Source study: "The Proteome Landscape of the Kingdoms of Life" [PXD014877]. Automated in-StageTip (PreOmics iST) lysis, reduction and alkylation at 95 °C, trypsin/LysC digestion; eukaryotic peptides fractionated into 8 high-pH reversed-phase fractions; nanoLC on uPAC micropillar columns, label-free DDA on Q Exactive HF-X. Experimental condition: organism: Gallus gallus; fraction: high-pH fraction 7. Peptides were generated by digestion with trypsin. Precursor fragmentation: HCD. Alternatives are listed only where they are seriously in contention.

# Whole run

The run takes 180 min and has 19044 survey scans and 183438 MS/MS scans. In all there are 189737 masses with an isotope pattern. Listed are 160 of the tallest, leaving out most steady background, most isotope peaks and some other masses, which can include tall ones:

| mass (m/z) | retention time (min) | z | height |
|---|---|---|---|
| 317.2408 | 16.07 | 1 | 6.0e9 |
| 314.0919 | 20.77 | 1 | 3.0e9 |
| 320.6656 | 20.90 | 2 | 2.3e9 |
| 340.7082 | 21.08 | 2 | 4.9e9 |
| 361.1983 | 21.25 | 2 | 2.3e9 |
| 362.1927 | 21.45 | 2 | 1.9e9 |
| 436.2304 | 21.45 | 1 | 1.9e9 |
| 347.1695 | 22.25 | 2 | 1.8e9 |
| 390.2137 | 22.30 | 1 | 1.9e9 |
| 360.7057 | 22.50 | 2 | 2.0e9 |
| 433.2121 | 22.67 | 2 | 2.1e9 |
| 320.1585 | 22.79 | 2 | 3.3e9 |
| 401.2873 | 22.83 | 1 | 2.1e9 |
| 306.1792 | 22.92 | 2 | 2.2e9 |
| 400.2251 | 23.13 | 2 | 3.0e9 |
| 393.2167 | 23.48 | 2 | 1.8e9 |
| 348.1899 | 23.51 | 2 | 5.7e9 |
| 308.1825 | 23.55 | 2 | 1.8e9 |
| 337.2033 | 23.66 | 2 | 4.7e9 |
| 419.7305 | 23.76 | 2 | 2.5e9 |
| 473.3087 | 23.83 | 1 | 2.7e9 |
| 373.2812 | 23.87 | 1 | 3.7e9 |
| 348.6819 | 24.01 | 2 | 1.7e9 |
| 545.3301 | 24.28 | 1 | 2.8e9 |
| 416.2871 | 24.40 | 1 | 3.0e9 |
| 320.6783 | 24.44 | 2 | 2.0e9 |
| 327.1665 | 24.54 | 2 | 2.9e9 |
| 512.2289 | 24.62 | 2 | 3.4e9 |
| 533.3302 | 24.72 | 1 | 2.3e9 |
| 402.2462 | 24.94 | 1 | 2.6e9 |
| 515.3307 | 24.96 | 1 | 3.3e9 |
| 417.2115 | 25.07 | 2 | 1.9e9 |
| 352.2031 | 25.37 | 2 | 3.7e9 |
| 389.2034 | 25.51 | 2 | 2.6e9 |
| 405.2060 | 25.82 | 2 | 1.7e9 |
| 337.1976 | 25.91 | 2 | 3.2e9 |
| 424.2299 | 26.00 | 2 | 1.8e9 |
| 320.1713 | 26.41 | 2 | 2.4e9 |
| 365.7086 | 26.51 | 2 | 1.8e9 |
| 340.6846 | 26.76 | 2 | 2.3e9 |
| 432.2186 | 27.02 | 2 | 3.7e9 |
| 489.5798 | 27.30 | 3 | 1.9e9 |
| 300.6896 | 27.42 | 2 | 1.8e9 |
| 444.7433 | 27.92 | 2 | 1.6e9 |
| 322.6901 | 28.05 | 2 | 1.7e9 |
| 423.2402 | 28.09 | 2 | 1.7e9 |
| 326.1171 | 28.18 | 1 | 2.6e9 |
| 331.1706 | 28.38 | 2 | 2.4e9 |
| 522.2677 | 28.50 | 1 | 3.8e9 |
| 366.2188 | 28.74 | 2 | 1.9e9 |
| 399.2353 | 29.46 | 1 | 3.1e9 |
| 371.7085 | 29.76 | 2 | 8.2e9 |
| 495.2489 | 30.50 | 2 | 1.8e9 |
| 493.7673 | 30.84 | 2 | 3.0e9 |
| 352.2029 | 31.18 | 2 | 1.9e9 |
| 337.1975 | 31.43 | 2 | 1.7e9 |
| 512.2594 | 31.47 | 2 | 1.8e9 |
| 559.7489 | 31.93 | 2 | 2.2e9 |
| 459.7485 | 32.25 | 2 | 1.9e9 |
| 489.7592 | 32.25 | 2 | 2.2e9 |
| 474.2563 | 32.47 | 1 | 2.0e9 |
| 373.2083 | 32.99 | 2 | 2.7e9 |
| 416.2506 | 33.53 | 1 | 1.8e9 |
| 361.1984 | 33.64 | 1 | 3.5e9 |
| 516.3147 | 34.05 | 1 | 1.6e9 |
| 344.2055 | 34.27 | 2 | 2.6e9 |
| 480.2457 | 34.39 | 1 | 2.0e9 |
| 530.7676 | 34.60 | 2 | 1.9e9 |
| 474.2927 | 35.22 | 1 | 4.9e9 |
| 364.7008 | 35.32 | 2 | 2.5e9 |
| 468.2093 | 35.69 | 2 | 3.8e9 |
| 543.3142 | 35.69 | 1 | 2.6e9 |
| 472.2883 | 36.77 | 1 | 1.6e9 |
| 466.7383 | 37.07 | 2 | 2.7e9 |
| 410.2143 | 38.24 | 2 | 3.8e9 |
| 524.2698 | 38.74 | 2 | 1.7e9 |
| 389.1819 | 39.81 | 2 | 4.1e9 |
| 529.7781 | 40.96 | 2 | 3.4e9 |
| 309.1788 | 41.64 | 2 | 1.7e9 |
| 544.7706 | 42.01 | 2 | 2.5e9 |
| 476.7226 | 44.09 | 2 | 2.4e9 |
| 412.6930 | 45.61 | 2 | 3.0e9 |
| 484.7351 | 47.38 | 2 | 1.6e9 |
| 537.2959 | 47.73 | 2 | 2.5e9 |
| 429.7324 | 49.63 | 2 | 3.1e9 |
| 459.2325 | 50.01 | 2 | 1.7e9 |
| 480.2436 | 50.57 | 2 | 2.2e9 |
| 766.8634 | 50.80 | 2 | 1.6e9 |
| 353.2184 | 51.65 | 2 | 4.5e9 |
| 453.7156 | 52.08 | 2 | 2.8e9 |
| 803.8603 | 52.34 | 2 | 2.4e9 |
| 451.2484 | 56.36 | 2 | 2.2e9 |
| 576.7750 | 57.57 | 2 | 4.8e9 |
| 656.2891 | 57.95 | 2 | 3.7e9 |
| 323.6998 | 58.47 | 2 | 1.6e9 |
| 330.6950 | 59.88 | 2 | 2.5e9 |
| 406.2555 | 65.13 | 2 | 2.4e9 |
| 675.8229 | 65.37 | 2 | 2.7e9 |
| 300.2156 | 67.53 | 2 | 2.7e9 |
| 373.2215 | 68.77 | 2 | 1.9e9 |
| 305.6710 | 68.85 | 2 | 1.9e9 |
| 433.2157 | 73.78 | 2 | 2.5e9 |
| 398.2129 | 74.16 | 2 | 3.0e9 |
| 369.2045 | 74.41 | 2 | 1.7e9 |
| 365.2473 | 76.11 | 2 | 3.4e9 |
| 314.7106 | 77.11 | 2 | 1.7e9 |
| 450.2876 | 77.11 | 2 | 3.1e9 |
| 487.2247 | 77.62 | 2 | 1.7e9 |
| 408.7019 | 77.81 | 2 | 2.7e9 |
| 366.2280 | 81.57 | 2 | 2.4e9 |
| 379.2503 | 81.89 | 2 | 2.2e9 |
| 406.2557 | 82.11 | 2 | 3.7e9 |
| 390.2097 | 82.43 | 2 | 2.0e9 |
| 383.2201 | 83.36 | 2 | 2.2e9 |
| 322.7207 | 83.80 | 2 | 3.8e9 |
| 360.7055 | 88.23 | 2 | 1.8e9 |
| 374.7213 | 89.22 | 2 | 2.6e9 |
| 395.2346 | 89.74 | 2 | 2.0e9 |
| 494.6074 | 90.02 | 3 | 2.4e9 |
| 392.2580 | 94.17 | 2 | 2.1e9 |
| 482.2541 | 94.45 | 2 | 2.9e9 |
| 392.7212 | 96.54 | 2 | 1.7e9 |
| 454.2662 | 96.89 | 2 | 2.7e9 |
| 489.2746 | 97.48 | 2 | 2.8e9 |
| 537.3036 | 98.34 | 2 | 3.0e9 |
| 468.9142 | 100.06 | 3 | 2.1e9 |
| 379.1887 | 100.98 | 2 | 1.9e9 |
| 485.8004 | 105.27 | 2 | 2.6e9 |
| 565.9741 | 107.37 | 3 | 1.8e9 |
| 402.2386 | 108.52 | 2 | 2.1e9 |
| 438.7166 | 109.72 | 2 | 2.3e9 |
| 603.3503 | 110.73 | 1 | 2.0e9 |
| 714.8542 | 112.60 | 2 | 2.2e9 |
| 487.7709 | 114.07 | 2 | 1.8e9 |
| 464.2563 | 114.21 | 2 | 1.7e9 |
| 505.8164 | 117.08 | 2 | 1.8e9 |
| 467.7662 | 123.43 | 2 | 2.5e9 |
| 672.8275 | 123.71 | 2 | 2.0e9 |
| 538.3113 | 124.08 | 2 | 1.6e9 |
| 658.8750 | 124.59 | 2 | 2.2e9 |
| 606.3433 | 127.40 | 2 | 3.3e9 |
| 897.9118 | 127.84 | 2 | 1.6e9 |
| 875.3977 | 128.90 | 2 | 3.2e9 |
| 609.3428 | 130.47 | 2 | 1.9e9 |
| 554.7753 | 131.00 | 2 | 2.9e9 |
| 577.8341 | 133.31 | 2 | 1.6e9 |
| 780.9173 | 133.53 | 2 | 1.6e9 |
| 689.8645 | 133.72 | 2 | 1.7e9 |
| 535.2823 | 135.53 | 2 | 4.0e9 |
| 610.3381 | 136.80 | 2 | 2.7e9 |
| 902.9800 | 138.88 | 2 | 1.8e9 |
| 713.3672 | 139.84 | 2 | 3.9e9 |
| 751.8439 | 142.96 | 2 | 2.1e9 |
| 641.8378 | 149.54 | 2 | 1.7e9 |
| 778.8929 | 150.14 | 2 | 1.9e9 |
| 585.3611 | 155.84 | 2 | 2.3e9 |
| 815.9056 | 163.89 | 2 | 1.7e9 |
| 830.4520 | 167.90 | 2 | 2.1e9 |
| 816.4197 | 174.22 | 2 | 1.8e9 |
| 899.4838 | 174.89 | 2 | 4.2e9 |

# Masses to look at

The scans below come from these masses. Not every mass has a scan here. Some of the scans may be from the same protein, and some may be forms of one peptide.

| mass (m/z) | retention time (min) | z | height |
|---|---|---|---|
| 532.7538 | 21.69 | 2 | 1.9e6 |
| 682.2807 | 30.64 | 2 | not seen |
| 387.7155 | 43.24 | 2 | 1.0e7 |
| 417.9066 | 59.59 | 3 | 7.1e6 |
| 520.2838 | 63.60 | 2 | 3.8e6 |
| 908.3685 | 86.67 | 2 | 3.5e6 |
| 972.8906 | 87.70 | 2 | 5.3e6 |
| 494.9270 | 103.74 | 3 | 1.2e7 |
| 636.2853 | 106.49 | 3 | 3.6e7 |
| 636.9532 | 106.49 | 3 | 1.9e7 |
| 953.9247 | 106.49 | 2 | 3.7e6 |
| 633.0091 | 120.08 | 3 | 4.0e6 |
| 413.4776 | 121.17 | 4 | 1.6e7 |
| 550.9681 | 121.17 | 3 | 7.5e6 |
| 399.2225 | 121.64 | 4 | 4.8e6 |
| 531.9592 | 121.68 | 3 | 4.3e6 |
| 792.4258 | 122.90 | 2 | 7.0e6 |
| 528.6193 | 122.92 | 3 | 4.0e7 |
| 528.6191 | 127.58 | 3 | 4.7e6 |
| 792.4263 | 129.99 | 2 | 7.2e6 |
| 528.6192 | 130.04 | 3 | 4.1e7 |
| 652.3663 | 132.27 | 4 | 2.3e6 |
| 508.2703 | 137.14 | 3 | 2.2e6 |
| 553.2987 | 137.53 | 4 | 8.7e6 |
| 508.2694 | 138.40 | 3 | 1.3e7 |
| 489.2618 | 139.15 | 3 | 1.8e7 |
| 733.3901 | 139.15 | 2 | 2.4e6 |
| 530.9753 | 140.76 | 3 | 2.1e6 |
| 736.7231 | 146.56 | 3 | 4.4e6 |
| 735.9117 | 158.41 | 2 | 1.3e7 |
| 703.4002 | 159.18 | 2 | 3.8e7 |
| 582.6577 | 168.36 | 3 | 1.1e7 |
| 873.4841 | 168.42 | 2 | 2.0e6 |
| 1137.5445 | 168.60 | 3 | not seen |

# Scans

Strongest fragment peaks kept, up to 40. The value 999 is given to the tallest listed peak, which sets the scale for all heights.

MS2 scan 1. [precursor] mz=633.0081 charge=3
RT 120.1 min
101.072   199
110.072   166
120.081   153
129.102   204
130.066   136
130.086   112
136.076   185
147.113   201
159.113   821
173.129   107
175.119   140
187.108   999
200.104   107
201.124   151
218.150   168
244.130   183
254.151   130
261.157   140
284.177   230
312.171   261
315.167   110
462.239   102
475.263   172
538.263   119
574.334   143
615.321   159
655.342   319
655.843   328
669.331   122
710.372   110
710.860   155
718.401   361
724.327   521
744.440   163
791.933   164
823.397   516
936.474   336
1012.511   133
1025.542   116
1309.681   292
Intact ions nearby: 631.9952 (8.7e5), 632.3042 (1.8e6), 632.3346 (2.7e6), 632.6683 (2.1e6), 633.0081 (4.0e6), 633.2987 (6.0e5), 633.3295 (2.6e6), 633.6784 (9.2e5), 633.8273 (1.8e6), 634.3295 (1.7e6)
Top candidate: AGK[+58.0055]FPSLLTHNENLVAK (prob. 40%); alternatively something unlisted (prob. 60%)
From: Ribosomal protein (RPL10A, F6SU35), if the peptide is right
Annotation:
101.072 a2
110.072 imm(H)
120.081 imm(F)
129.102 y1-H2O
130.086 y1-NH3
147.113 y1
159.113 y3 2+
201.124 y2-NH3
218.150 y2
315.167 b3
462.239 b4
718.401 y13 2+
791.933 y14 2+
1025.542 y9

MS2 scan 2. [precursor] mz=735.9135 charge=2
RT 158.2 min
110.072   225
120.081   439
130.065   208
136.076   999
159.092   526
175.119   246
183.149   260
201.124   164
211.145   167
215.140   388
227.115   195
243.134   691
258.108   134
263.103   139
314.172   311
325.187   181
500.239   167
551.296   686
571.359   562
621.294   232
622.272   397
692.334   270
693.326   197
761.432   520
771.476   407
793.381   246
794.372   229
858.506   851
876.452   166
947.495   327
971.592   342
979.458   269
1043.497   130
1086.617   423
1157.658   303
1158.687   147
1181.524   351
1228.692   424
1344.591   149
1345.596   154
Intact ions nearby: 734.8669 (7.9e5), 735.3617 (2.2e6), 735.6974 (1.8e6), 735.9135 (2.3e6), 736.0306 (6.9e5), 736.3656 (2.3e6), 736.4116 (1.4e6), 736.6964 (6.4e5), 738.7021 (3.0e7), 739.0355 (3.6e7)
Top candidate: IEAADLSSLPSVLR (prob. 99%)
From: RING-type E3 ubiquitin transferase (TTC3, F1P0T0)
Annotation:
175.119 y1
215.140 a2
243.134 b2
258.108 internal-AAD
314.172 b3
500.239 b5
571.359 y5
771.476 y7
858.506 y8
971.592 y9
1086.617 y10
1157.658 y11
1228.692 y12

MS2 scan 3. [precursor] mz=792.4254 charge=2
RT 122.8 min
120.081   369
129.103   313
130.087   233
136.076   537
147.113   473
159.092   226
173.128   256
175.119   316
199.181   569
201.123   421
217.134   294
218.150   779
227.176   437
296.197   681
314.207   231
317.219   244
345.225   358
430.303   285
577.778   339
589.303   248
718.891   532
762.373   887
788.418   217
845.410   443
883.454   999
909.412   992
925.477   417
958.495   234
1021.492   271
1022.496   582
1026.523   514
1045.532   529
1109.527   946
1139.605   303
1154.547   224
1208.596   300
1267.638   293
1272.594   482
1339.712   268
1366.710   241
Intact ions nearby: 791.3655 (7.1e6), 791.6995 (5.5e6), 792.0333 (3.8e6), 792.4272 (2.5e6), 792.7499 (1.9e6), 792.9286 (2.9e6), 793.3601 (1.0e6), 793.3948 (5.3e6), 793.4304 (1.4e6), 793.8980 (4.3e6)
Top candidate: FPSLLTHNEN[+0.9840]LVAK (prob. 70%); alternatively FPSLLTHN[+0.9840]ENLVAK (prob. 25%)
Positional isomers that this scan does not fully resolve.
From: Ribosomal protein (RPL10A, F6SU35)
Annotation, taking the likeliest candidate:
120.081 imm(F)
129.103 y1-H2O
130.087 y1-NH3
147.113 y1
199.181 internal-LL-CO
201.123 y2-NH3
217.134 a2
218.150 y2
227.176 internal-LL
296.197 internal-SLL-H2O
314.207 internal-SLL
317.219 y3
430.303 y4
577.778 b10 2+
718.891 y13 2+
788.418 y7
925.477 y8
1022.496 b9-NH3
1026.523 y9
1139.605 y10
1154.547 b10
1267.638 b11
1339.712 y12
1366.710 b12

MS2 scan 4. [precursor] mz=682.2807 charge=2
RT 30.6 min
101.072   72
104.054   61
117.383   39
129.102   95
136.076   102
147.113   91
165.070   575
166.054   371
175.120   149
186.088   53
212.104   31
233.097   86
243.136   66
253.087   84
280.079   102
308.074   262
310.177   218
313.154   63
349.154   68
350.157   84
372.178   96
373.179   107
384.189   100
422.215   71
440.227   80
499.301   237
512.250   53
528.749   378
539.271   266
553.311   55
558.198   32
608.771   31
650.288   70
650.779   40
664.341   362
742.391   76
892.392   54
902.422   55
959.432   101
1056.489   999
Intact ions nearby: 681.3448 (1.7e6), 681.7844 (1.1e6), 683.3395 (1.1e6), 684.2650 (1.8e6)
Top candidate: M[+15.9949]C[+57.0215]PGC[+57.0215]NEPVQR (prob. 99%)
From: E3 ubiquitin-protein ligase Hakai (CBLL1, Q5ZHZ4)
Annotation:
101.072 imm(Q)
104.054 imm(M)
175.120 y1
280.079 a2
308.074 b2
499.301 y4
528.749 y9 2+
558.198 internal-PGC[+57.0215]NE
608.771 y10 2+
650.288 precursor-CH4SO 2+
742.391 y6
902.422 y7
959.432 y8
1056.489 y9

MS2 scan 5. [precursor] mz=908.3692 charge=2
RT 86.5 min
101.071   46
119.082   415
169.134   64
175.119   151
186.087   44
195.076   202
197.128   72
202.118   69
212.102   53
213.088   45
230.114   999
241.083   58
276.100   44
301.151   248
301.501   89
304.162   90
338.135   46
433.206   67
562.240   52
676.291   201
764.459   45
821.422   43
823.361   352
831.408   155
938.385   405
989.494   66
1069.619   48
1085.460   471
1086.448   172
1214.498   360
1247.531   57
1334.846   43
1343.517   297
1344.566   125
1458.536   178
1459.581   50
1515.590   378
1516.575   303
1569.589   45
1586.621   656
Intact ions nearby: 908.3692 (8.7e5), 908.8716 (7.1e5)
Top candidate: TQAGDEEFDFNEEER (prob. 99%)
From: a variant or close relative of E3 ubiquitin-protein ligase Hakai (CBLL1, Q5ZHZ4)
Annotation:
101.071 imm(Q)
175.119 y1
202.118 a2
212.102 b2-H2O
213.088 b2-NH3
230.114 b2
301.151 b3
304.162 y2
433.206 y3
676.291 y5
823.361 y6
938.385 y7
1085.460 y8
1214.498 y9
1515.590 y12
1569.589 y13-NH3
1586.621 y13

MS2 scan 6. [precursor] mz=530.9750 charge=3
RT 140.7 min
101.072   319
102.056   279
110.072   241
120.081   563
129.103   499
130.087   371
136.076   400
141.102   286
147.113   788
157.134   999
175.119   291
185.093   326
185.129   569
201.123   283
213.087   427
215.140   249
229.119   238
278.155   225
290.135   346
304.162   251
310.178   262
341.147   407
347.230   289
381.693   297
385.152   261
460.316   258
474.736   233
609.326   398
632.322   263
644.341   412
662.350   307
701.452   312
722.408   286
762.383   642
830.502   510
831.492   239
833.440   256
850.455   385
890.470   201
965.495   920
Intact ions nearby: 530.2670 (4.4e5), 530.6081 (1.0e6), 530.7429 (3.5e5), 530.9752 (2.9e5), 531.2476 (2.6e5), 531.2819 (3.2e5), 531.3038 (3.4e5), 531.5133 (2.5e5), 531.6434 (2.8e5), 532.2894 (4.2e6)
Top candidate: K[+57.0215]FVETVELQISLK (prob. 55%); alternatively KFVE[+57.0215]TVELQISLK (prob. 15%); alternatively [+57.0215]-KFVETVELQISLK (prob. 5%); alternatively something unlisted (prob. 25%)
Positional isomers that this scan does not fully resolve.
From: Ribosomal protein (RPL10A, F6SU35), if the peptide is right
Annotation, taking the likeliest candidate:
101.072 imm(Q)
102.056 imm(E)
120.081 imm(F)
129.103 y1-H2O
130.087 y1-NH3
147.113 y1
347.230 y3
460.316 y4
644.341 b5-H2O
662.350 b5
701.452 y6
830.502 y7
890.470 b7

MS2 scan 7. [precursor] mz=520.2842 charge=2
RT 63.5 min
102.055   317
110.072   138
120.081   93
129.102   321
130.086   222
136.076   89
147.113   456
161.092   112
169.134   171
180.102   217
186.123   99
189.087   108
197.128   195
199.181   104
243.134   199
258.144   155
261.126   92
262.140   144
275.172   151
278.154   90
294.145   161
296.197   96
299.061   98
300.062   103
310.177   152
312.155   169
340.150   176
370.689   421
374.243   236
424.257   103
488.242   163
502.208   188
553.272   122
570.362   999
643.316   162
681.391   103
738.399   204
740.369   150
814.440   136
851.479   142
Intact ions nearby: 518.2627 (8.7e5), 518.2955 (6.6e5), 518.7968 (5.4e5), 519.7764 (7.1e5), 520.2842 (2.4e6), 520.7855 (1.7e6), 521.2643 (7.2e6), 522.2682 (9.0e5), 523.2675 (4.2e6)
Top candidate: STIK[+57.0215]FQMK (prob. 75%); alternatively something unlisted (prob. 25%)
From: Ribosomal protein (RPL10A, F6SU35) (or a close relative), if the peptide is right
Annotation:
120.081 imm(F)
129.102 y1-H2O
130.086 y1-NH3
147.113 y1
161.092 a2
189.087 b2
261.126 y2-NH3
278.154 y2
738.399 y5
851.479 y6

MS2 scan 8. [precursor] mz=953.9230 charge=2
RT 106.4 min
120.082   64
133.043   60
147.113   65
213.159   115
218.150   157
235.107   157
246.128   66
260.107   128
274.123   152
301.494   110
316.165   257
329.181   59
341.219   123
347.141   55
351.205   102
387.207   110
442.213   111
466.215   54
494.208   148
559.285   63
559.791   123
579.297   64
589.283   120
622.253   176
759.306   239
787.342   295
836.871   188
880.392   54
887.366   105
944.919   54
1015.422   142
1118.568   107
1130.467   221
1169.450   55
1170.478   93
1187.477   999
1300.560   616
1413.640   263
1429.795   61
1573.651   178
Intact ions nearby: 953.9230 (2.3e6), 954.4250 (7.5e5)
Top candidate: FSVC[+57.0215]LLGDQQHC[+57.0215]DEAK (prob. 99%)
From: Ribosomal protein (RPL10A, F6SU35)
Annotation:
120.082 imm(F)
133.043 imm(C(cam))
147.113 y1
218.150 y2
235.107 b2
246.128 internal-C[+57.0215]L-CO
260.107 internal-VC[+57.0215]
274.123 internal-C[+57.0215]L
316.165 b3-H2O
329.181 y3-H2O
347.141 internal-SVC[+57.0215]
387.207 internal-C[+57.0215]LL
466.215 a4
494.208 b4
589.283 b5-H2O
622.253 y5
759.306 y6
787.342 y13 2+
836.871 y14 2+
880.392 y15 2+
887.366 y7
944.919 precursor-H2O 2+
1015.422 y8
1130.467 y9
1169.450 y10-H2O
1187.477 y10
1300.560 y11
1413.640 y12
1573.651 y13

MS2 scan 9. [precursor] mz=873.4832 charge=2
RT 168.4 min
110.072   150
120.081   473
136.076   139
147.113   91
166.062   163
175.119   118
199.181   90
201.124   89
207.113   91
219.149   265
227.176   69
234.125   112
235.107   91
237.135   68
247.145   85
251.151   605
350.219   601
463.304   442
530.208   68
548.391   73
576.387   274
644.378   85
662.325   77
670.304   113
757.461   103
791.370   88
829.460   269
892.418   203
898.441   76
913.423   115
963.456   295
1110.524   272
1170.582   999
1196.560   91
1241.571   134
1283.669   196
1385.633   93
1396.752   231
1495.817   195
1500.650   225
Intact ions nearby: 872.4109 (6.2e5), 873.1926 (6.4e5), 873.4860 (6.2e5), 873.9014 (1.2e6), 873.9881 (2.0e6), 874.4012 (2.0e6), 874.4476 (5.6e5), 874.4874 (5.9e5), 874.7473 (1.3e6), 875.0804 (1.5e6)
Top candidate: IHVLLPEDFPELPAR (prob. 90%)
From: RING-type E3 ubiquitin transferase (TTC3, F1P0T0)
Annotation:
110.072 imm(H)
120.081 imm(F)
175.119 y1
199.181 internal-LL-CO
227.176 internal-LL
237.135 internal-HV
251.151 b2
350.219 b3
463.304 b4
548.391 a5
576.387 b5
829.460 y7
1170.582 y10
1283.669 y11
1396.752 y12
1495.817 y13
Another precursor seems to contribute: FVDGSMFATELENMR (2+, m/z 873.90): b2 247.145, y6 791.370, y7 892.418, y8 963.456, y9 1110.524, y10 1241.571, y13 1500.650

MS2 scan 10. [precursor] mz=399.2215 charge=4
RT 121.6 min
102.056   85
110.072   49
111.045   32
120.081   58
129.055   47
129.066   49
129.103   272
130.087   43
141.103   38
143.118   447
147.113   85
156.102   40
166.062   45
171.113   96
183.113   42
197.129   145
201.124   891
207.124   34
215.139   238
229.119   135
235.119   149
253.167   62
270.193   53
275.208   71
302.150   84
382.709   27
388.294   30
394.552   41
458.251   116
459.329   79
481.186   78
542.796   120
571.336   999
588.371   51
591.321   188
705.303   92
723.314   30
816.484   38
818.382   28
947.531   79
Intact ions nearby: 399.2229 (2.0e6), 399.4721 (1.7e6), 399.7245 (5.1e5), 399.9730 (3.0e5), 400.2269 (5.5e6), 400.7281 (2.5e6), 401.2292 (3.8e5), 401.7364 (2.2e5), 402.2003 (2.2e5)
Top candidate: AVEIPHMDIEALKK (prob. 99%)
From: Ribosomal protein (RPL10A, F6SU35)
Annotation:
102.056 imm(E)
110.072 imm(H)
129.103 y1-H2O
130.087 y1-NH3
143.118 a2
147.113 y1
171.113 b2
201.124 internal-VE-CO
207.124 internal-PH-CO
229.119 internal-VE
235.119 internal-PH
275.208 y2
388.294 y3
394.552 y10 3+
459.329 y4
481.186 internal-PHMD
542.796 y9 2+
588.371 y5
591.321 y10 2+
723.314 internal-PHMDIE
816.484 y7
947.531 y8

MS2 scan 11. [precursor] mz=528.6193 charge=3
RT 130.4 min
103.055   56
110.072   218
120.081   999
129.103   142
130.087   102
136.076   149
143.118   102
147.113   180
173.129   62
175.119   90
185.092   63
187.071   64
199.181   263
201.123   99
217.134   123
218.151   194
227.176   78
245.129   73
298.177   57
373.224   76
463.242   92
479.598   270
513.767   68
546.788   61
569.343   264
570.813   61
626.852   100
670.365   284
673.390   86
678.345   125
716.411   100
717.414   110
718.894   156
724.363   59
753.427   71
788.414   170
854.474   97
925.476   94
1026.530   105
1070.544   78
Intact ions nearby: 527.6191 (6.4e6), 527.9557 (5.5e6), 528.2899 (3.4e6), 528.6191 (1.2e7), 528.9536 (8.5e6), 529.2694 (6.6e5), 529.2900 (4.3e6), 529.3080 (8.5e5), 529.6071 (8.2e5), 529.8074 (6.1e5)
Top candidate: FPSLLTHN[+0.9840]ENLVAK (prob. 95%)
From: Ribosomal protein (RPL10A, F6SU35)
Annotation:
110.072 imm(H)
120.081 imm(F)
129.103 y1-H2O
130.087 y1-NH3
147.113 y1
185.092 internal-PS
199.181 internal-LL-CO
201.123 y2-NH3
217.134 a2
218.151 y2
227.176 internal-LL
245.129 b2
298.177 internal-PSL
463.242 y8 2+
479.598 y13 3+
513.767 y9 2+
626.852 y11 2+
670.365 y12 2+
673.390 y6
718.894 y13 2+
788.414 y7
925.476 y8
1026.530 y9

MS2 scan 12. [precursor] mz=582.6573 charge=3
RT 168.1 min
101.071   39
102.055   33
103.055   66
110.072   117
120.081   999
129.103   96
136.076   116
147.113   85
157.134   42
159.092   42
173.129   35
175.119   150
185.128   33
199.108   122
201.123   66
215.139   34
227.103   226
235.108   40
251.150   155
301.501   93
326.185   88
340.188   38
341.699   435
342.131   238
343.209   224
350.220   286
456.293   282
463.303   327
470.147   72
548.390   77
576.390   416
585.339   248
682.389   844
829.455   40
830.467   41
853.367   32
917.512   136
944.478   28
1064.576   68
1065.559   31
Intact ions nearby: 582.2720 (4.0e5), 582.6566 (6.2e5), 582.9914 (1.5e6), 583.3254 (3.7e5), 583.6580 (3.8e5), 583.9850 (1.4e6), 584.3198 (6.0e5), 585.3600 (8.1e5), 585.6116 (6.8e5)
The same neutral mass as scan 9, in a different charge state and at about the same time. The peaks in common include scan 9's b2, b3, b4, b5, y1 and y7.
Top candidate: IHVLLPEDFPELPAR (prob. 99%)
From: RING-type E3 ubiquitin transferase (TTC3, F1P0T0)
Annotation:
102.055 imm(E)
110.072 imm(H)
120.081 imm(F)
175.119 y1
199.108 internal-PE-CO
227.103 internal-PE
251.150 b2
326.185 y3-NH3
340.188 internal-LPE
341.699 y6 2+
342.131 internal-PED
343.209 y3
350.220 b3
456.293 y4
463.303 b4
548.390 a5
576.390 b5
585.339 y5
682.389 y6
829.455 y7
917.512 b8
944.478 y8
1064.576 b9

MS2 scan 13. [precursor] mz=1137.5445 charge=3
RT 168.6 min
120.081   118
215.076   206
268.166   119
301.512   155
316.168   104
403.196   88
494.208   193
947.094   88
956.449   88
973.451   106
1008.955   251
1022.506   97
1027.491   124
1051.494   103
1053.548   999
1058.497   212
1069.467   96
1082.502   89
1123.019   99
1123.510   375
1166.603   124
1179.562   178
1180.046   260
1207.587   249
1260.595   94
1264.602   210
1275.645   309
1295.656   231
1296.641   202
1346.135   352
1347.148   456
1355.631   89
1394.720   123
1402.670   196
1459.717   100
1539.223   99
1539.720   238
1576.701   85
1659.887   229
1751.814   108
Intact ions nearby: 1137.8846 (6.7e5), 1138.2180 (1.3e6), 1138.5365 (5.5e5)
Top candidate: FSVC[+57.0215]LLGDQQHC[+57.0215]DEAK[+57.0215]AVEIPHMDIEALK (prob. 25%); alternatively FSVC[+57.0215]LLGDQQH[+57.0215]C[+57.0215]DEAKAVEIPHMDIEALK (prob. 10%); alternatively something unlisted (prob. 65%)
Positional isomers that this scan does not fully resolve.
From: Ribosomal protein (RPL10A, F6SU35), if the peptide is right
Annotation, taking the likeliest candidate:
120.081 imm(F)
316.168 b3-H2O
494.208 b4
1008.955 b17 2+
1053.548 y9
1058.497 b18 2+
1123.019 b19 2+
1166.603 y10
1179.562 b20 2+
1295.656 y11
1346.135 y23 2+
1394.720 y12
1402.670 y24 2+
1539.223 y26 2+
1539.720 y26 2+ 13C

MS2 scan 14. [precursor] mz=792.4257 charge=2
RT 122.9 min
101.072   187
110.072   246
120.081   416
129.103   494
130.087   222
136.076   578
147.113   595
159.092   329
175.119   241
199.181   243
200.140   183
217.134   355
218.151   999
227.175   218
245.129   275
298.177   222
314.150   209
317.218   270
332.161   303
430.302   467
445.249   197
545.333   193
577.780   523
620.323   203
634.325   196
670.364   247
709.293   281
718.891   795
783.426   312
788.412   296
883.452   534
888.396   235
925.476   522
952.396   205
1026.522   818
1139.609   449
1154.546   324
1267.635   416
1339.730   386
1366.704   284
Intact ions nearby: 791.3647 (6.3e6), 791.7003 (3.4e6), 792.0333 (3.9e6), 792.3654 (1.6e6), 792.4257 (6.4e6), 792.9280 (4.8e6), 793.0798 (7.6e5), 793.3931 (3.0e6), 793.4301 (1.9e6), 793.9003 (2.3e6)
Same neutral mass as scan 11, in a different charge state, but 7 min earlier. A modification may sit on another residue here, which would move the fragments between the two sites. Recurring here: that scan's b2, y1, y2, y7, y8, y9, y12 2+ and y13 2+.
Top candidate: FPSLLTHNEN[+0.9840]LVAK (prob. 98%)
From: Ribosomal protein (RPL10A, F6SU35)
Annotation:
110.072 imm(H)
120.081 imm(F)
129.103 y1-H2O
130.087 y1-NH3
147.113 y1
199.181 internal-LL-CO
200.140 y2-H2O
217.134 a2
218.151 y2
227.175 internal-LL
245.129 b2
298.177 internal-PSL
314.150 b3-H2O
317.218 y3
332.161 b3
430.302 y4
445.249 b4
545.333 y5
577.780 b10 2+
634.325 b11 2+
670.364 y12 2+
718.891 y13 2+
783.426 precursor-H2O 2+
788.412 y7
925.476 y8
1026.522 y9
1139.609 y10
1154.546 b10
1267.635 b11
1339.730 y12
1366.704 b12

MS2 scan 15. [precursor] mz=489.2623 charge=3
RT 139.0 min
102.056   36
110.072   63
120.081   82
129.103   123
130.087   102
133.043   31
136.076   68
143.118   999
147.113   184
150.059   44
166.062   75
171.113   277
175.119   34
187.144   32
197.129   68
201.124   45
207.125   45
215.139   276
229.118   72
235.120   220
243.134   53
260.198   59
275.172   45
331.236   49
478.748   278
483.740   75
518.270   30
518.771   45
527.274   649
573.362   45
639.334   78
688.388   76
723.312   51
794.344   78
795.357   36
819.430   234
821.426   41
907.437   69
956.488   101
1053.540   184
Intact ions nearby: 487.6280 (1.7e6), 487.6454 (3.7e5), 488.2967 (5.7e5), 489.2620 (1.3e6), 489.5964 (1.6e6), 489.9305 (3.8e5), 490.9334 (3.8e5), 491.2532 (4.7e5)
Compared with scan 10, this peptide measures about 128.09 Da lighter. Shared peaks include that scan's b2 and y1. Moved by the same mass, divided by the ion's charge: that scan's y3 to 260.198 (y2 here), y4 to 331.236 (y3 here), y7 to 688.388 (y6 here), y8 to 819.430 (y7 here), y9 2+ to 478.748 (y8 2+ here).
Top candidate: AVEIPHMDIEALK (prob. 99%)
From: Ribosomal protein (RPL10A, F6SU35)
Annotation:
102.056 imm(E)
110.072 imm(H)
129.103 y1-H2O
130.087 y1-NH3
143.118 a2
147.113 y1
171.113 b2
201.124 internal-VE-CO
207.125 internal-PH-CO
215.139 internal-EI-CO
229.118 internal-VE
235.120 internal-PH
243.134 internal-EI
260.198 y2
331.236 y3
478.748 y8 2+
518.270 y9-H2O 2+
527.274 y9 2+
573.362 y5
639.334 y11-H2O 2+
688.388 y6
723.312 internal-PHMDIE
819.430 y7
956.488 y8
1053.540 y9

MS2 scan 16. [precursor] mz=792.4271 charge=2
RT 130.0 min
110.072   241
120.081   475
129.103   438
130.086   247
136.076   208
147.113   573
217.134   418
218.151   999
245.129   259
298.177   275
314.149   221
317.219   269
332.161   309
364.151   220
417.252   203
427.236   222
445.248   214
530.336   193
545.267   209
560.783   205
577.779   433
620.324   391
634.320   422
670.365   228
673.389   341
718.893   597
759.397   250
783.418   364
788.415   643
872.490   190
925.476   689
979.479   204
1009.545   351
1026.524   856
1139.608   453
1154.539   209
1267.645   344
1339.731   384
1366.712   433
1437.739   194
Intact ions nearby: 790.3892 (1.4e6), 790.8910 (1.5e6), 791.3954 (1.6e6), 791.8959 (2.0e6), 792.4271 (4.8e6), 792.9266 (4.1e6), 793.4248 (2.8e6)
Same precursor as scan 14, but 7 min later. A modification may sit on another residue here, which would move the fragments between the two sites. The peaks in common include that scan's y3, y7, y8, y9, y10, y12, y12 2+ and y13 2+.
Top candidate: FPSLLTHN[+0.9840]ENLVAK (prob. 95%)
From: Ribosomal protein (RPL10A, F6SU35)
Annotation:
110.072 imm(H)
120.081 imm(F)
129.103 y1-H2O
130.086 y1-NH3
147.113 y1
217.134 a2
218.151 y2
245.129 b2
298.177 internal-PSL
314.149 b3-H2O
317.219 y3
332.161 b3
417.252 a4
427.236 b4-H2O
445.248 b4
577.779 b10 2+
634.320 b11 2+
670.365 y12 2+
673.389 y6
718.893 y13 2+
783.418 precursor-H2O 2+
788.415 y7
925.476 y8
1026.524 y9
1139.608 y10
1267.645 b11
1339.731 y12
1366.712 b12
1437.739 b13

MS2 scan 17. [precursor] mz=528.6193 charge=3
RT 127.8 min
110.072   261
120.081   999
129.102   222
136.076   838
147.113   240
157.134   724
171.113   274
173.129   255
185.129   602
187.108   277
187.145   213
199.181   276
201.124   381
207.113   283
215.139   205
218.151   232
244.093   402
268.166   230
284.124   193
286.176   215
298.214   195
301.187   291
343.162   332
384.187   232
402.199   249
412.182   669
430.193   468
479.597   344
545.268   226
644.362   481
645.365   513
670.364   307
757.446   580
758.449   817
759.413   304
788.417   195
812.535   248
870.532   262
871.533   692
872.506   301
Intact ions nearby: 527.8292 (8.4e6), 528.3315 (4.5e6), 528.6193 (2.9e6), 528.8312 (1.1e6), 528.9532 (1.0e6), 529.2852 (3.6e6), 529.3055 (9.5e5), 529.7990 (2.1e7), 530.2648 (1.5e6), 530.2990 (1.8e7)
Top candidate: FPSLLTHNEN[+0.9840]LVAK (prob. 35%); alternatively FPSLLTHN[+0.9840]ENLVAK (prob. 30%); alternatively something unlisted (prob. 35%)
Positional isomers that this scan does not fully resolve.
From: Ribosomal protein (RPL10A, F6SU35), if the peptide is right
Annotation, taking the likeliest candidate:
110.072 imm(H)
120.081 imm(F)
129.102 y1-H2O
147.113 y1
201.124 y2-NH3
218.151 y2
479.597 y13 3+
670.364 y12 2+
788.417 y7

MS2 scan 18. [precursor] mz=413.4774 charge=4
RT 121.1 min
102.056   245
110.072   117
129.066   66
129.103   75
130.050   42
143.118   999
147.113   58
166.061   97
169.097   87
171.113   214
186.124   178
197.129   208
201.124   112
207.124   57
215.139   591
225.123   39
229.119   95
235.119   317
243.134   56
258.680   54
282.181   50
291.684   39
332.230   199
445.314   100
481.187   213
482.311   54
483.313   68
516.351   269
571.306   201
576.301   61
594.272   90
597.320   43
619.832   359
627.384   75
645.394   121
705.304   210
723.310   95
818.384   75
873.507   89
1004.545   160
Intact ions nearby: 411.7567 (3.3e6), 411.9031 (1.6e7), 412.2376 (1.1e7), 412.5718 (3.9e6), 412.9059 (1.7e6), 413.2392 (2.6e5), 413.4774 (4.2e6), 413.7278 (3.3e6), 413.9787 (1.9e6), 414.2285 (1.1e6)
Against scan 10, this peptide measures about 57.02 Da heavier. Shared peaks include scan 10's b2 and y1. Moved by the same mass: that scan's y2 to 332.230, y3 to 445.314, y4 to 516.351, y5 to 645.394, y7 to 873.507.
Top candidate: AVEIPHMDIEALK[+57.0215]K (prob. 90%)
From: Ribosomal protein (RPL10A, F6SU35)
Annotation:
102.056 imm(E)
110.072 imm(H)
129.103 y1-H2O
143.118 a2
147.113 y1
171.113 b2
201.124 internal-VE-CO
207.124 internal-PH-CO
215.139 internal-EI-CO
225.123 internal-EI-H2O
229.119 internal-VE
235.119 internal-PH
243.134 internal-EI
258.680 y4 2+
332.230 y2
445.314 y3
481.187 internal-PHMD
516.351 y4
571.306 y9 2+
594.272 internal-PHMDI
619.832 y10 2+
627.384 y5-H2O
645.394 y5
723.310 internal-PHMDIE
873.507 y7
1004.545 y8

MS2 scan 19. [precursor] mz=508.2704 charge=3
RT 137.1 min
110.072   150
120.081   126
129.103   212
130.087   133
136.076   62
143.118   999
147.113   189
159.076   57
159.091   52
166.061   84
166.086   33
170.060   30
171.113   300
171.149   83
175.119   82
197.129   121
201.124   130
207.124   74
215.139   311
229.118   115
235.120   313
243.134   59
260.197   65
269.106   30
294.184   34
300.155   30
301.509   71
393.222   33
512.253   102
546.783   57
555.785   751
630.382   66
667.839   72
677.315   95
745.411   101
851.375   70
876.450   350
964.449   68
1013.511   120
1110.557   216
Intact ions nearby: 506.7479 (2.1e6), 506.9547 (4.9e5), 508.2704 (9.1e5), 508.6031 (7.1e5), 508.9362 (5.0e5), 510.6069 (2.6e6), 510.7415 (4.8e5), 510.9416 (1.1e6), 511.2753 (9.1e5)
Compared with scan 15, the neutral mass is about 57.02 Da heavier. Shared peaks include scan 15's b2, y1 and y2. Moved by the same mass: that scan's y5 to 630.382, y6 to 745.411, y7 to 876.450, y8 to 1013.511, y9 to 1110.557.
Top candidate: AVEIPHMDIE[+57.0215]ALK (prob. 70%); alternatively something unlisted (prob. 30%)
From: Ribosomal protein (RPL10A, F6SU35), if the peptide is right
Annotation:
110.072 imm(H)
129.103 y1-H2O
130.087 y1-NH3
143.118 a2
147.113 y1
171.113 b2
201.124 internal-VE-CO
207.124 internal-PH-CO
215.139 internal-EI-CO
229.118 internal-VE
235.120 internal-PH
243.134 internal-EI
260.197 y2
269.106 internal-HM
300.155 b3
546.783 y9-H2O 2+
555.785 y9 2+
630.382 y5
667.839 y11-H2O 2+
745.411 y6
876.450 y7
1013.511 y8
1110.557 y9

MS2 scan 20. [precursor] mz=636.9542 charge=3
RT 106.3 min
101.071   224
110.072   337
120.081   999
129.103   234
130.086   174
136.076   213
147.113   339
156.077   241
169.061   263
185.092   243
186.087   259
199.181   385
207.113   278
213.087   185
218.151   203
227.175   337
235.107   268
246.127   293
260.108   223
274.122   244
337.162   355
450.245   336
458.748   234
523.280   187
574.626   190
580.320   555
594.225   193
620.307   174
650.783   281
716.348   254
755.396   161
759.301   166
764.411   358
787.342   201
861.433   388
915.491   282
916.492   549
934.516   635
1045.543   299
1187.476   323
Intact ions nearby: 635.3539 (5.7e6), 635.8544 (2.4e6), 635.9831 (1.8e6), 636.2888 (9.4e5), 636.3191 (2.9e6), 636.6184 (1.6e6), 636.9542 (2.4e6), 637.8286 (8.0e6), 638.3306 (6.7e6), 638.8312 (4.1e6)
Top candidate: FSVC[+57.0215]LLGDQQHC[+57.0215]DEAK at M+2 (prob. 90%)
From: Ribosomal protein (RPL10A, F6SU35)
Annotation:
101.071 imm(Q)
110.072 imm(H)
120.081 imm(F)
129.103 y1-H2O
130.086 y1-NH3
147.113 y1
207.113 a2
218.151 y2
235.107 b2
650.783 y11 2+
787.342 y13 2+
1187.476 y10

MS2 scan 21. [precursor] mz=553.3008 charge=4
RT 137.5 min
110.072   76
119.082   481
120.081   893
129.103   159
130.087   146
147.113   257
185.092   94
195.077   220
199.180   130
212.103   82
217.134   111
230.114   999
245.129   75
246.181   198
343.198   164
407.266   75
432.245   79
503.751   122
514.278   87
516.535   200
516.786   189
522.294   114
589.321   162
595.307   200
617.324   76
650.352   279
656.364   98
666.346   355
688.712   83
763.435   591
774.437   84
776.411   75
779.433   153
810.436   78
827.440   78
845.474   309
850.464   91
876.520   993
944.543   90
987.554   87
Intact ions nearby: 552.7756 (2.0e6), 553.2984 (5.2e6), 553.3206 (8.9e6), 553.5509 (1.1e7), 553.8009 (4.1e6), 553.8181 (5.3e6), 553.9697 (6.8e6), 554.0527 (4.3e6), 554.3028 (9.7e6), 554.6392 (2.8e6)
Top candidate: no reliable match

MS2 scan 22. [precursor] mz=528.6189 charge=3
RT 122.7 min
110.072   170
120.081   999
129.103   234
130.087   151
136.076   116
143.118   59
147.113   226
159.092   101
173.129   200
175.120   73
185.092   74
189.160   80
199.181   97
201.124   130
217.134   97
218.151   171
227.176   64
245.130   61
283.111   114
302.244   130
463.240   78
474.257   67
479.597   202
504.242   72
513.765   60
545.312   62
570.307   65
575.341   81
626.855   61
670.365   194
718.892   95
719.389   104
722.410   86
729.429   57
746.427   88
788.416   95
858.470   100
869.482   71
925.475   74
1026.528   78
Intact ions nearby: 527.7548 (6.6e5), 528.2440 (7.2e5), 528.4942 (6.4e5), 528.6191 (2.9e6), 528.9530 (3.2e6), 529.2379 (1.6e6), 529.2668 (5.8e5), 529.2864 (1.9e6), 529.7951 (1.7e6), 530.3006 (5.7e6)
Top candidate: FPSLLTHNEN[+0.9840]LVAK (prob. 50%); alternatively FPSLLTHN[+0.9840]ENLVAK (prob. 45%)
Positional isomers that this scan does not fully resolve.
From: Ribosomal protein (RPL10A, F6SU35)
Annotation, taking the likeliest candidate:
110.072 imm(H)
120.081 imm(F)
129.103 y1-H2O
130.087 y1-NH3
147.113 y1
185.092 internal-PS
199.181 internal-LL-CO
201.124 y2-NH3
217.134 a2
218.151 y2
227.176 internal-LL
245.130 b2
463.240 y8 2+
479.597 y13 3+
513.765 y9 2+
570.307 y10 2+
626.855 y11 2+
670.365 y12 2+
718.892 y13 2+
719.389 y13 2+ 13C
788.416 y7
925.475 y8
1026.528 y9

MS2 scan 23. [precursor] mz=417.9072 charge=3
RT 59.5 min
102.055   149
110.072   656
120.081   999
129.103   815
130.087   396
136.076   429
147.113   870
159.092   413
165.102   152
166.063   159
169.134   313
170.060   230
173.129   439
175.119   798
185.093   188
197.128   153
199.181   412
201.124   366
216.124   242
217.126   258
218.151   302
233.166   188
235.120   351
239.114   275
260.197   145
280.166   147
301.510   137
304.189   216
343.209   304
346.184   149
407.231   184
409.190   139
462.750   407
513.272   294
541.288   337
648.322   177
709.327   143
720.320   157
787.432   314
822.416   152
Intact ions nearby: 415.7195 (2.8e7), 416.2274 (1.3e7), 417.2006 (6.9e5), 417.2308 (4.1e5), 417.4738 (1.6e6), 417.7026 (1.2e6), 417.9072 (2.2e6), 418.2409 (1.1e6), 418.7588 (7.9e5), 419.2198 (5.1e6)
Compared with scan 14, the neutral mass is about 332.14 Da lighter. Shared peaks include scan 14's y1 and y2. Moved by the same mass: that scan's b10 to 822.416 (b7 here).
Top candidate: LLTHNENLVAK (prob. 99%)
From: Ribosomal protein (RPL10A, F6SU35)
Annotation:
102.055 imm(E)
110.072 imm(H)
129.103 y1-H2O
130.087 y1-NH3
147.113 y1
199.181 a2
201.124 y2-NH3
218.151 y2
462.750 y8 2+
513.272 y9 2+
787.432 y7
822.416 b7

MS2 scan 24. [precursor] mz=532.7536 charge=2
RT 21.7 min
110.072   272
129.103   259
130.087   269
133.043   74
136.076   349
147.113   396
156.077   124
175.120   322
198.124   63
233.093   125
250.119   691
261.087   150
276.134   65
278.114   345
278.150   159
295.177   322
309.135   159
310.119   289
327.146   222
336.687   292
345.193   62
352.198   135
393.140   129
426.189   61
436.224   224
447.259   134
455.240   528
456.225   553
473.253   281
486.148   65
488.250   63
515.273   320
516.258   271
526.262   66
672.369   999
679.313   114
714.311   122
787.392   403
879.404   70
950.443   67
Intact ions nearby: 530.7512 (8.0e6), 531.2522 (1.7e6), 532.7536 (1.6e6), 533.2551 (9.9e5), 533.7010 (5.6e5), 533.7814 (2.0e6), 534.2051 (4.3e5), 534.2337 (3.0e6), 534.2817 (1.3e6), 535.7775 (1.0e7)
Top candidate: NYDPQK[+57.0215]DK (prob. 70%); alternatively something unlisted (prob. 30%)
From: Ribosomal protein (RPL10A, F6SU35) (or a close relative), if the peptide is right
Annotation:
129.103 y1-H2O
130.087 y1-NH3
136.076 imm(Y)
147.113 y1
250.119 a2
261.087 b2-NH3
278.114 b2
336.687 y5 2+
393.140 b3
447.259 y3
526.262 internal-DPQK[+57.0215]
672.369 y5
787.392 y6
950.443 y7

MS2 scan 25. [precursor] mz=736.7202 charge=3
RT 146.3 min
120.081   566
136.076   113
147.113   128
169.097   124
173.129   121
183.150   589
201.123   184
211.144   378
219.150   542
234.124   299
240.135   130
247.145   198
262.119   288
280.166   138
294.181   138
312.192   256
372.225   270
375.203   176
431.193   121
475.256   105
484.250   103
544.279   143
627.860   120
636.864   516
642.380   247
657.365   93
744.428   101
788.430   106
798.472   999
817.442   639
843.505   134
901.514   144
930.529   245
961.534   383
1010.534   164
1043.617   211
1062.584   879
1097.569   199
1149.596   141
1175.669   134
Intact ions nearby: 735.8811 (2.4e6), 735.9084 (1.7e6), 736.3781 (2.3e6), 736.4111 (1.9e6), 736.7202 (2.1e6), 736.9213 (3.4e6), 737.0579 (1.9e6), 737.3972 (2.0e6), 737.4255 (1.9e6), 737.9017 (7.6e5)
Top candidate: FVETVELQISLK[+57.0215]NYDPQK (prob. 25%); alternatively FVETVELQISLKNYD[+57.0215]PQK (prob. 10%); alternatively something unlisted (prob. 65%)
Positional isomers that this scan does not fully resolve.
From: Ribosomal protein (RPL10A, F6SU35), if the peptide is right
Annotation, taking the likeliest candidate:
120.081 imm(F)
136.076 imm(Y)
147.113 y1
219.150 a2
247.145 b2
372.225 y3
1149.596 y9

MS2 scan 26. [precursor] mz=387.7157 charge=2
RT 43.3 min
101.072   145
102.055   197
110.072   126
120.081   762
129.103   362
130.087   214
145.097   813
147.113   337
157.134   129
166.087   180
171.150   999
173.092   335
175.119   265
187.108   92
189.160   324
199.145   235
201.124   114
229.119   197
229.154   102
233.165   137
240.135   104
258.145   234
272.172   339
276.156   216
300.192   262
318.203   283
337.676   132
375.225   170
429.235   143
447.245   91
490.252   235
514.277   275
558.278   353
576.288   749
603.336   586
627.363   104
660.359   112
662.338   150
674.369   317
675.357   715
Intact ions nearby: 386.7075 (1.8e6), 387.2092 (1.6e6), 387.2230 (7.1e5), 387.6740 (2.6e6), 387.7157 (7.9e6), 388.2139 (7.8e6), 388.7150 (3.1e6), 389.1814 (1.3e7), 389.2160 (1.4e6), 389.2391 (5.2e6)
Top candidate: EVDITVV (prob. 15%); alternatively VVELDVT (prob. 10%); alternatively something unlisted (prob. 75%)
More than one peptide fits the precursor and some of the fragments.
From: Enhancer of polycomb-like protein (AXX17_At5g04070, A0A178UIA3, Arabidopsis thaliana), if the peptide is right
Annotation, taking the likeliest candidate:
102.055 a1
199.145 y2-H2O
201.124 a2
229.119 b2
300.192 y3-H2O
318.203 y3
558.278 b5
627.363 y6-H2O

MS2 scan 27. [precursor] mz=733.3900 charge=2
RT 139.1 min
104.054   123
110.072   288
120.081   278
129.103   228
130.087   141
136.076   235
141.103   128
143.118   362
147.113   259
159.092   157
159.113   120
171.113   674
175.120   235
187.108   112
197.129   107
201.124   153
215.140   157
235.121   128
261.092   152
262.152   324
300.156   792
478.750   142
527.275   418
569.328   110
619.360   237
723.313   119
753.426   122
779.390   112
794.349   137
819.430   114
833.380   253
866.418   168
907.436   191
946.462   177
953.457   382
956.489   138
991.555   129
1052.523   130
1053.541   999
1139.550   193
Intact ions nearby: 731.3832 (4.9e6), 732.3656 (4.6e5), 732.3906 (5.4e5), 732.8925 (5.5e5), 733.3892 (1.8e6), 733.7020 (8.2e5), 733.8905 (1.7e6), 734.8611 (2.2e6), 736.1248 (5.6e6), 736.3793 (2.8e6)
The same neutral mass as scan 15, at another charge and at about the same time. Recurring here: that scan's b2, y1, y7, y8, y8 2+, y9 and y9 2+.
Top candidate: AVEIPHMDIEALK (prob. 99%)
From: Ribosomal protein (RPL10A, F6SU35)
Annotation:
104.054 imm(M)
110.072 imm(H)
129.103 y1-H2O
130.087 y1-NH3
143.118 a2
147.113 y1
171.113 b2
235.121 internal-PH
300.156 b3
478.750 y8 2+
527.275 y9 2+
723.313 internal-PHMDIE
819.430 y7
956.489 y8
1053.541 y9

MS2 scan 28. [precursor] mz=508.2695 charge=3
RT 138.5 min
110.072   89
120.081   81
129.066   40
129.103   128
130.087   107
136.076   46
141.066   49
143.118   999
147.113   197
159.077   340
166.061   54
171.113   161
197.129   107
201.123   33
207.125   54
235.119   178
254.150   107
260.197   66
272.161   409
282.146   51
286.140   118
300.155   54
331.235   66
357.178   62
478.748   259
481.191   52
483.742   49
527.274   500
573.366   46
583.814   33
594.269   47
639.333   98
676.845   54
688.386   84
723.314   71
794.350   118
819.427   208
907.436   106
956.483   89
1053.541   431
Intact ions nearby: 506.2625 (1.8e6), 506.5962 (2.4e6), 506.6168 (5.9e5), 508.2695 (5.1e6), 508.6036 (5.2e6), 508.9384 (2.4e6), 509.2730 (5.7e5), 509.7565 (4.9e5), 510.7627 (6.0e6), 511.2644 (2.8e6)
Relative to scan 27, the neutral mass is about 57.02 Da heavier. The peaks in common include scan 27's b2, y1, y7, y8, y8 2+, y9 and y9 2+. Shifted by that mass: that scan's b3 to 357.178.
Top candidate: AVE[+57.0215]IPHMDIEALK (prob. 85%); alternatively something unlisted (prob. 15%)
From: Ribosomal protein (RPL10A, F6SU35)
Annotation:
110.072 imm(H)
129.103 y1-H2O
130.087 y1-NH3
143.118 a2
147.113 y1
171.113 b2
207.125 internal-PH-CO
235.119 internal-PH
260.197 y2
272.161 internal-E[+57.0215]I-CO
282.146 internal-E[+57.0215]I-H2O
286.140 internal-VE[+57.0215]
300.155 internal-E[+57.0215]I
331.235 y3
357.178 b3
478.748 y8 2+
481.191 internal-PHMD
527.274 y9 2+
573.366 y5
583.814 y10 2+
594.269 internal-PHMDI
676.845 y11 2+
688.386 y6
723.314 internal-PHMDIE
819.427 y7
956.483 y8
1053.541 y9

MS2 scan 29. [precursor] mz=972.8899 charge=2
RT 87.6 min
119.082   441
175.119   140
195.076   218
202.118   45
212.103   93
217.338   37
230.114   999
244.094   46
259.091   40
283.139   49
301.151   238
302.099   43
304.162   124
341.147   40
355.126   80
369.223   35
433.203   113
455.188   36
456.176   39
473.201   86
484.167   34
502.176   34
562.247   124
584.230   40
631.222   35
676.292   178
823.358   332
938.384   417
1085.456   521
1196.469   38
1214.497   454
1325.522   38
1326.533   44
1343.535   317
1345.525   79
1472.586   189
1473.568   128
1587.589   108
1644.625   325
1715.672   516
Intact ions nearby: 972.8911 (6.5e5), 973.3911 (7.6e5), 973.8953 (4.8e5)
Top candidate: TQAGDEEEFDFNEEER (prob. 99%)
From: E3 ubiquitin-protein ligase Hakai (CBLL1, Q5ZHZ4)
Annotation:
175.119 y1
202.118 a2
212.103 b2-H2O
230.114 b2
244.094 internal-NE
259.091 internal-EE
283.139 b3-H2O
301.151 b3
302.099 internal-GDE
304.162 y2
341.147 b4-NH3
433.203 y3
455.188 b5-H2O
456.176 b5-NH3
473.201 b5
502.176 internal-NEEE
562.247 y4
584.230 b6-H2O
676.292 y5
823.358 y6
938.384 y7
1085.456 y8
1214.497 y9
1325.522 y10-H2O
1326.533 y10-H2O 13C
1343.535 y10
1472.586 y11
1644.625 y13
1715.672 y14

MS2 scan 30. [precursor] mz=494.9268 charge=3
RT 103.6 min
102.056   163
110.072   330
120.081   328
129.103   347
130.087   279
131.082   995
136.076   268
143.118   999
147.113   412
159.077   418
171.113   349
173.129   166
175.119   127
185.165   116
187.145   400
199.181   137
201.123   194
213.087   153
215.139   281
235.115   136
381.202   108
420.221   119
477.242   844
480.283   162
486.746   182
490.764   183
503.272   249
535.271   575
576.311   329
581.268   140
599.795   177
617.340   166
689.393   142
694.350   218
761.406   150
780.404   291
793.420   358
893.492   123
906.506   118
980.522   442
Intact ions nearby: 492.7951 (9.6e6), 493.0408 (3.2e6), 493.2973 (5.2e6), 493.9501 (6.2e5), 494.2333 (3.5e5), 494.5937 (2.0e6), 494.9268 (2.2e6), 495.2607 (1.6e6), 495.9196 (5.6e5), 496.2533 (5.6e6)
Top candidate: AVEIPHM[+15.9949]DIEALK at M+1 (prob. 70%); alternatively something unlisted (prob. 30%)
From: Ribosomal protein (RPL10A, F6SU35), if the peptide is right
Annotation:
102.056 imm(E)
110.072 imm(H)
129.103 y1-H2O
130.087 y1-NH3
143.118 a2
147.113 y1
171.113 b2
477.242 internal-EIPH
486.746 y8 2+
503.272 y9-CH4SO 2+
535.271 y9 2+

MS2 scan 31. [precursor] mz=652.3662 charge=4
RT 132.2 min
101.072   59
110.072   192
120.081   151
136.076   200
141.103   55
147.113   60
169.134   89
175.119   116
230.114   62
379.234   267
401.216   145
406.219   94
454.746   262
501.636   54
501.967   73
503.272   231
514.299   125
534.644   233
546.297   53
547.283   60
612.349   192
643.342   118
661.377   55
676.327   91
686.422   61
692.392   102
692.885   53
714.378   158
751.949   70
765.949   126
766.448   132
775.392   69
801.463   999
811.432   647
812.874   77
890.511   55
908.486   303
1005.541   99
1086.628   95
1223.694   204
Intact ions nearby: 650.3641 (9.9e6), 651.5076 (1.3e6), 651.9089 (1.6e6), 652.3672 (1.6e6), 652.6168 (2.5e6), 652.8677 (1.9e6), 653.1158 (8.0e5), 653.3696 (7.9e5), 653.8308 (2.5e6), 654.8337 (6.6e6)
Top candidate: PVTRPPLEPVHPPIAPPPAEIPER (prob. 99%)
From: E3 ubiquitin-protein ligase Hakai (CBLL1, Q5ZHZ4)
Annotation:
110.072 imm(H)
169.134 a2
175.119 y1
379.234 internal-PPIA
401.216 y3
406.219 y7 2+
454.746 y8 2+
503.272 y9 2+
514.299 y4
534.644 b15 3+
612.349 b11 2+
643.342 y5
692.392 y13 2+
714.378 y6
765.949 b14 2+
766.448 b14 2+ 13C
801.463 b15 2+
811.432 y7
890.511 b8
908.486 y8
1005.541 y9
1086.628 b10
1223.694 b11

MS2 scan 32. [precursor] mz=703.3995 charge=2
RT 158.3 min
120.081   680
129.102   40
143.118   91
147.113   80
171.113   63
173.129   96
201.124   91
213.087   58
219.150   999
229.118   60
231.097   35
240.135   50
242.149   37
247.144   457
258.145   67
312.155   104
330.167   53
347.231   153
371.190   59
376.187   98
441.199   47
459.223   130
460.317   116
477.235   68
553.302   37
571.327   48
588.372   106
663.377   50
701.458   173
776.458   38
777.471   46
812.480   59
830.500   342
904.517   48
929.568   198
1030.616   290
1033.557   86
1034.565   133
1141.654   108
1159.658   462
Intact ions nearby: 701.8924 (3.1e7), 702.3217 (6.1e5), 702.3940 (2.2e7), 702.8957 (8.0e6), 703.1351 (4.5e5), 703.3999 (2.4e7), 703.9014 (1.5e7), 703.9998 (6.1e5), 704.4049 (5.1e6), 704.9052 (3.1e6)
Top candidate: FVETVELQISLK (prob. 99%)
From: Ribosomal protein (RPL10A, F6SU35)
Annotation:
120.081 imm(F)
129.102 y1-H2O
147.113 y1
173.129 internal-TV-CO
201.124 internal-TV
213.087 internal-ET-H2O
219.150 a2
229.118 internal-VE
231.097 internal-ET
242.149 internal-LQ
247.144 b2
312.155 internal-VET-H2O
330.167 internal-VET
347.231 y3
371.190 internal-ELQ
376.187 b3
459.223 b4-H2O
460.317 y4
477.235 b4
571.327 y10-H2O 2+
588.372 y5
701.458 y6
830.500 y7
929.568 y8
1030.616 y9
1141.654 y10-H2O
1159.658 y10

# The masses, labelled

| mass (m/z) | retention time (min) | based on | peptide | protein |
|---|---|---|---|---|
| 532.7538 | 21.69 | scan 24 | NYDPQK[+57.0215]DK (uncertain) | RPL10A (or a close relative), if the peptide is right |
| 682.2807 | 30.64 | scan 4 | M[+15.9949]C[+57.0215]PGC[+57.0215]NEPVQR | CBLL1 |
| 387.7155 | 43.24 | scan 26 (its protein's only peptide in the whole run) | EVDITVV (only a guess) | Enhancer of polycomb-like protein (A0A178UIA3), if the peptide is right (rests on one peptide) |
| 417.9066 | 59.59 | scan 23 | LLTHNENLVAK | RPL10A |
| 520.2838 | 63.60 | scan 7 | STIK[+57.0215]FQMK (uncertain) | RPL10A (or a close relative), if the peptide is right |
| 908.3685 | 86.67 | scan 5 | TQAGDEEFDFNEEER | a variant or close relative of CBLL1 |
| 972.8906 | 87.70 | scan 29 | TQAGDEEEFDFNEEER | CBLL1 |
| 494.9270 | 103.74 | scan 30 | AVEIPHM[+15.9949]DIEALK at M+1 (uncertain) | RPL10A, if the peptide is right |
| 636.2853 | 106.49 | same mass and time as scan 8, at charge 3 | FSVC[+57.0215]LLGDQQHC[+57.0215]DEAK | RPL10A |
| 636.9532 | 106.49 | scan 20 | FSVC[+57.0215]LLGDQQHC[+57.0215]DEAK at M+2 | RPL10A |
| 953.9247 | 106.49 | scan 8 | FSVC[+57.0215]LLGDQQHC[+57.0215]DEAK | RPL10A |
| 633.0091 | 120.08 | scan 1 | AGK[+58.0055]FPSLLTHNENLVAK (only a guess) | RPL10A, if the peptide is right |
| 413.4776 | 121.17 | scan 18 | AVEIPHMDIEALK[+57.0215]K | RPL10A |
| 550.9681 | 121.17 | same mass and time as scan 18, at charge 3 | AVEIPHMDIEALK[+57.0215]K | RPL10A |
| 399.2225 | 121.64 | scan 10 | AVEIPHMDIEALKK | RPL10A |
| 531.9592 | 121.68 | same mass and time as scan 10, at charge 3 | AVEIPHMDIEALKK | RPL10A |
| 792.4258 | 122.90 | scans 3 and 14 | FPSLLTHNEN[+0.9840]LVAK | RPL10A |
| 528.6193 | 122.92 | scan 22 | FPSLLTHNEN[+0.9840]LVAK (site uncertain) | RPL10A |
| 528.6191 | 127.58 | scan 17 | FPSLLTHNEN[+0.9840]LVAK (only a guess) | RPL10A, if the peptide is right |
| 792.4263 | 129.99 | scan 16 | FPSLLTHN[+0.9840]ENLVAK | RPL10A |
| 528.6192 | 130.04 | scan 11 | FPSLLTHN[+0.9840]ENLVAK | RPL10A |
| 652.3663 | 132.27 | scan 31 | PVTRPPLEPVHPPIAPPPAEIPER | CBLL1 |
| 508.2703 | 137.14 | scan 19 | AVEIPHMDIE[+57.0215]ALK (uncertain) | RPL10A, if the peptide is right |
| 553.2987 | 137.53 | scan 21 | not assigned | - |
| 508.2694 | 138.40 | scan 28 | AVE[+57.0215]IPHMDIEALK | RPL10A |
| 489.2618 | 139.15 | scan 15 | AVEIPHMDIEALK | RPL10A |
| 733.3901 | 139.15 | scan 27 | AVEIPHMDIEALK | RPL10A |
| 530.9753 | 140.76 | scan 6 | K[+57.0215]FVETVELQISLK (uncertain) | RPL10A, if the peptide is right |
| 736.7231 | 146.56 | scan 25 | FVETVELQISLK[+57.0215]NYDPQK (only a guess) | RPL10A, if the peptide is right |
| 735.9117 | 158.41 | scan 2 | IEAADLSSLPSVLR | TTC3 |
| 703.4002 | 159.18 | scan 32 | FVETVELQISLK | RPL10A |
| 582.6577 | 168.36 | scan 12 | IHVLLPEDFPELPAR | TTC3 |
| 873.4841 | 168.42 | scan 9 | IHVLLPEDFPELPAR | TTC3 |
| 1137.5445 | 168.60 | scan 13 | FSVC[+57.0215]LLGDQQHC[+57.0215]DEAK[+57.0215]AVEIPHMDIEALK (only a guess) | RPL10A, if the peptide is right |

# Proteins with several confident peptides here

- Scans 2, 9 and 12: 2 peptides of RING-type E3 ubiquitin transferase (TTC3, F1P0T0). These scans cover residues 1642-1655 and 1953-1967 of its 1971 residues.
- Scans 3, 8, 10, 11, 14, 15, 16, 18, 20, 22, 23, 27, 28 and 32: 6 peptides of Ribosomal protein (RPL10A, F6SU35). These scans cover residues 28-39, 63-92 and 134-147 of its 217 residues. Scans 1, 6, 7, 13, 17, 19, 24, 25 and 30 may belong here too.
- Scans 4, 5, 29 and 31: 4 peptides of E3 ubiquitin-protein ligase Hakai (CBLL1, Q5ZHZ4) or of its close relatives.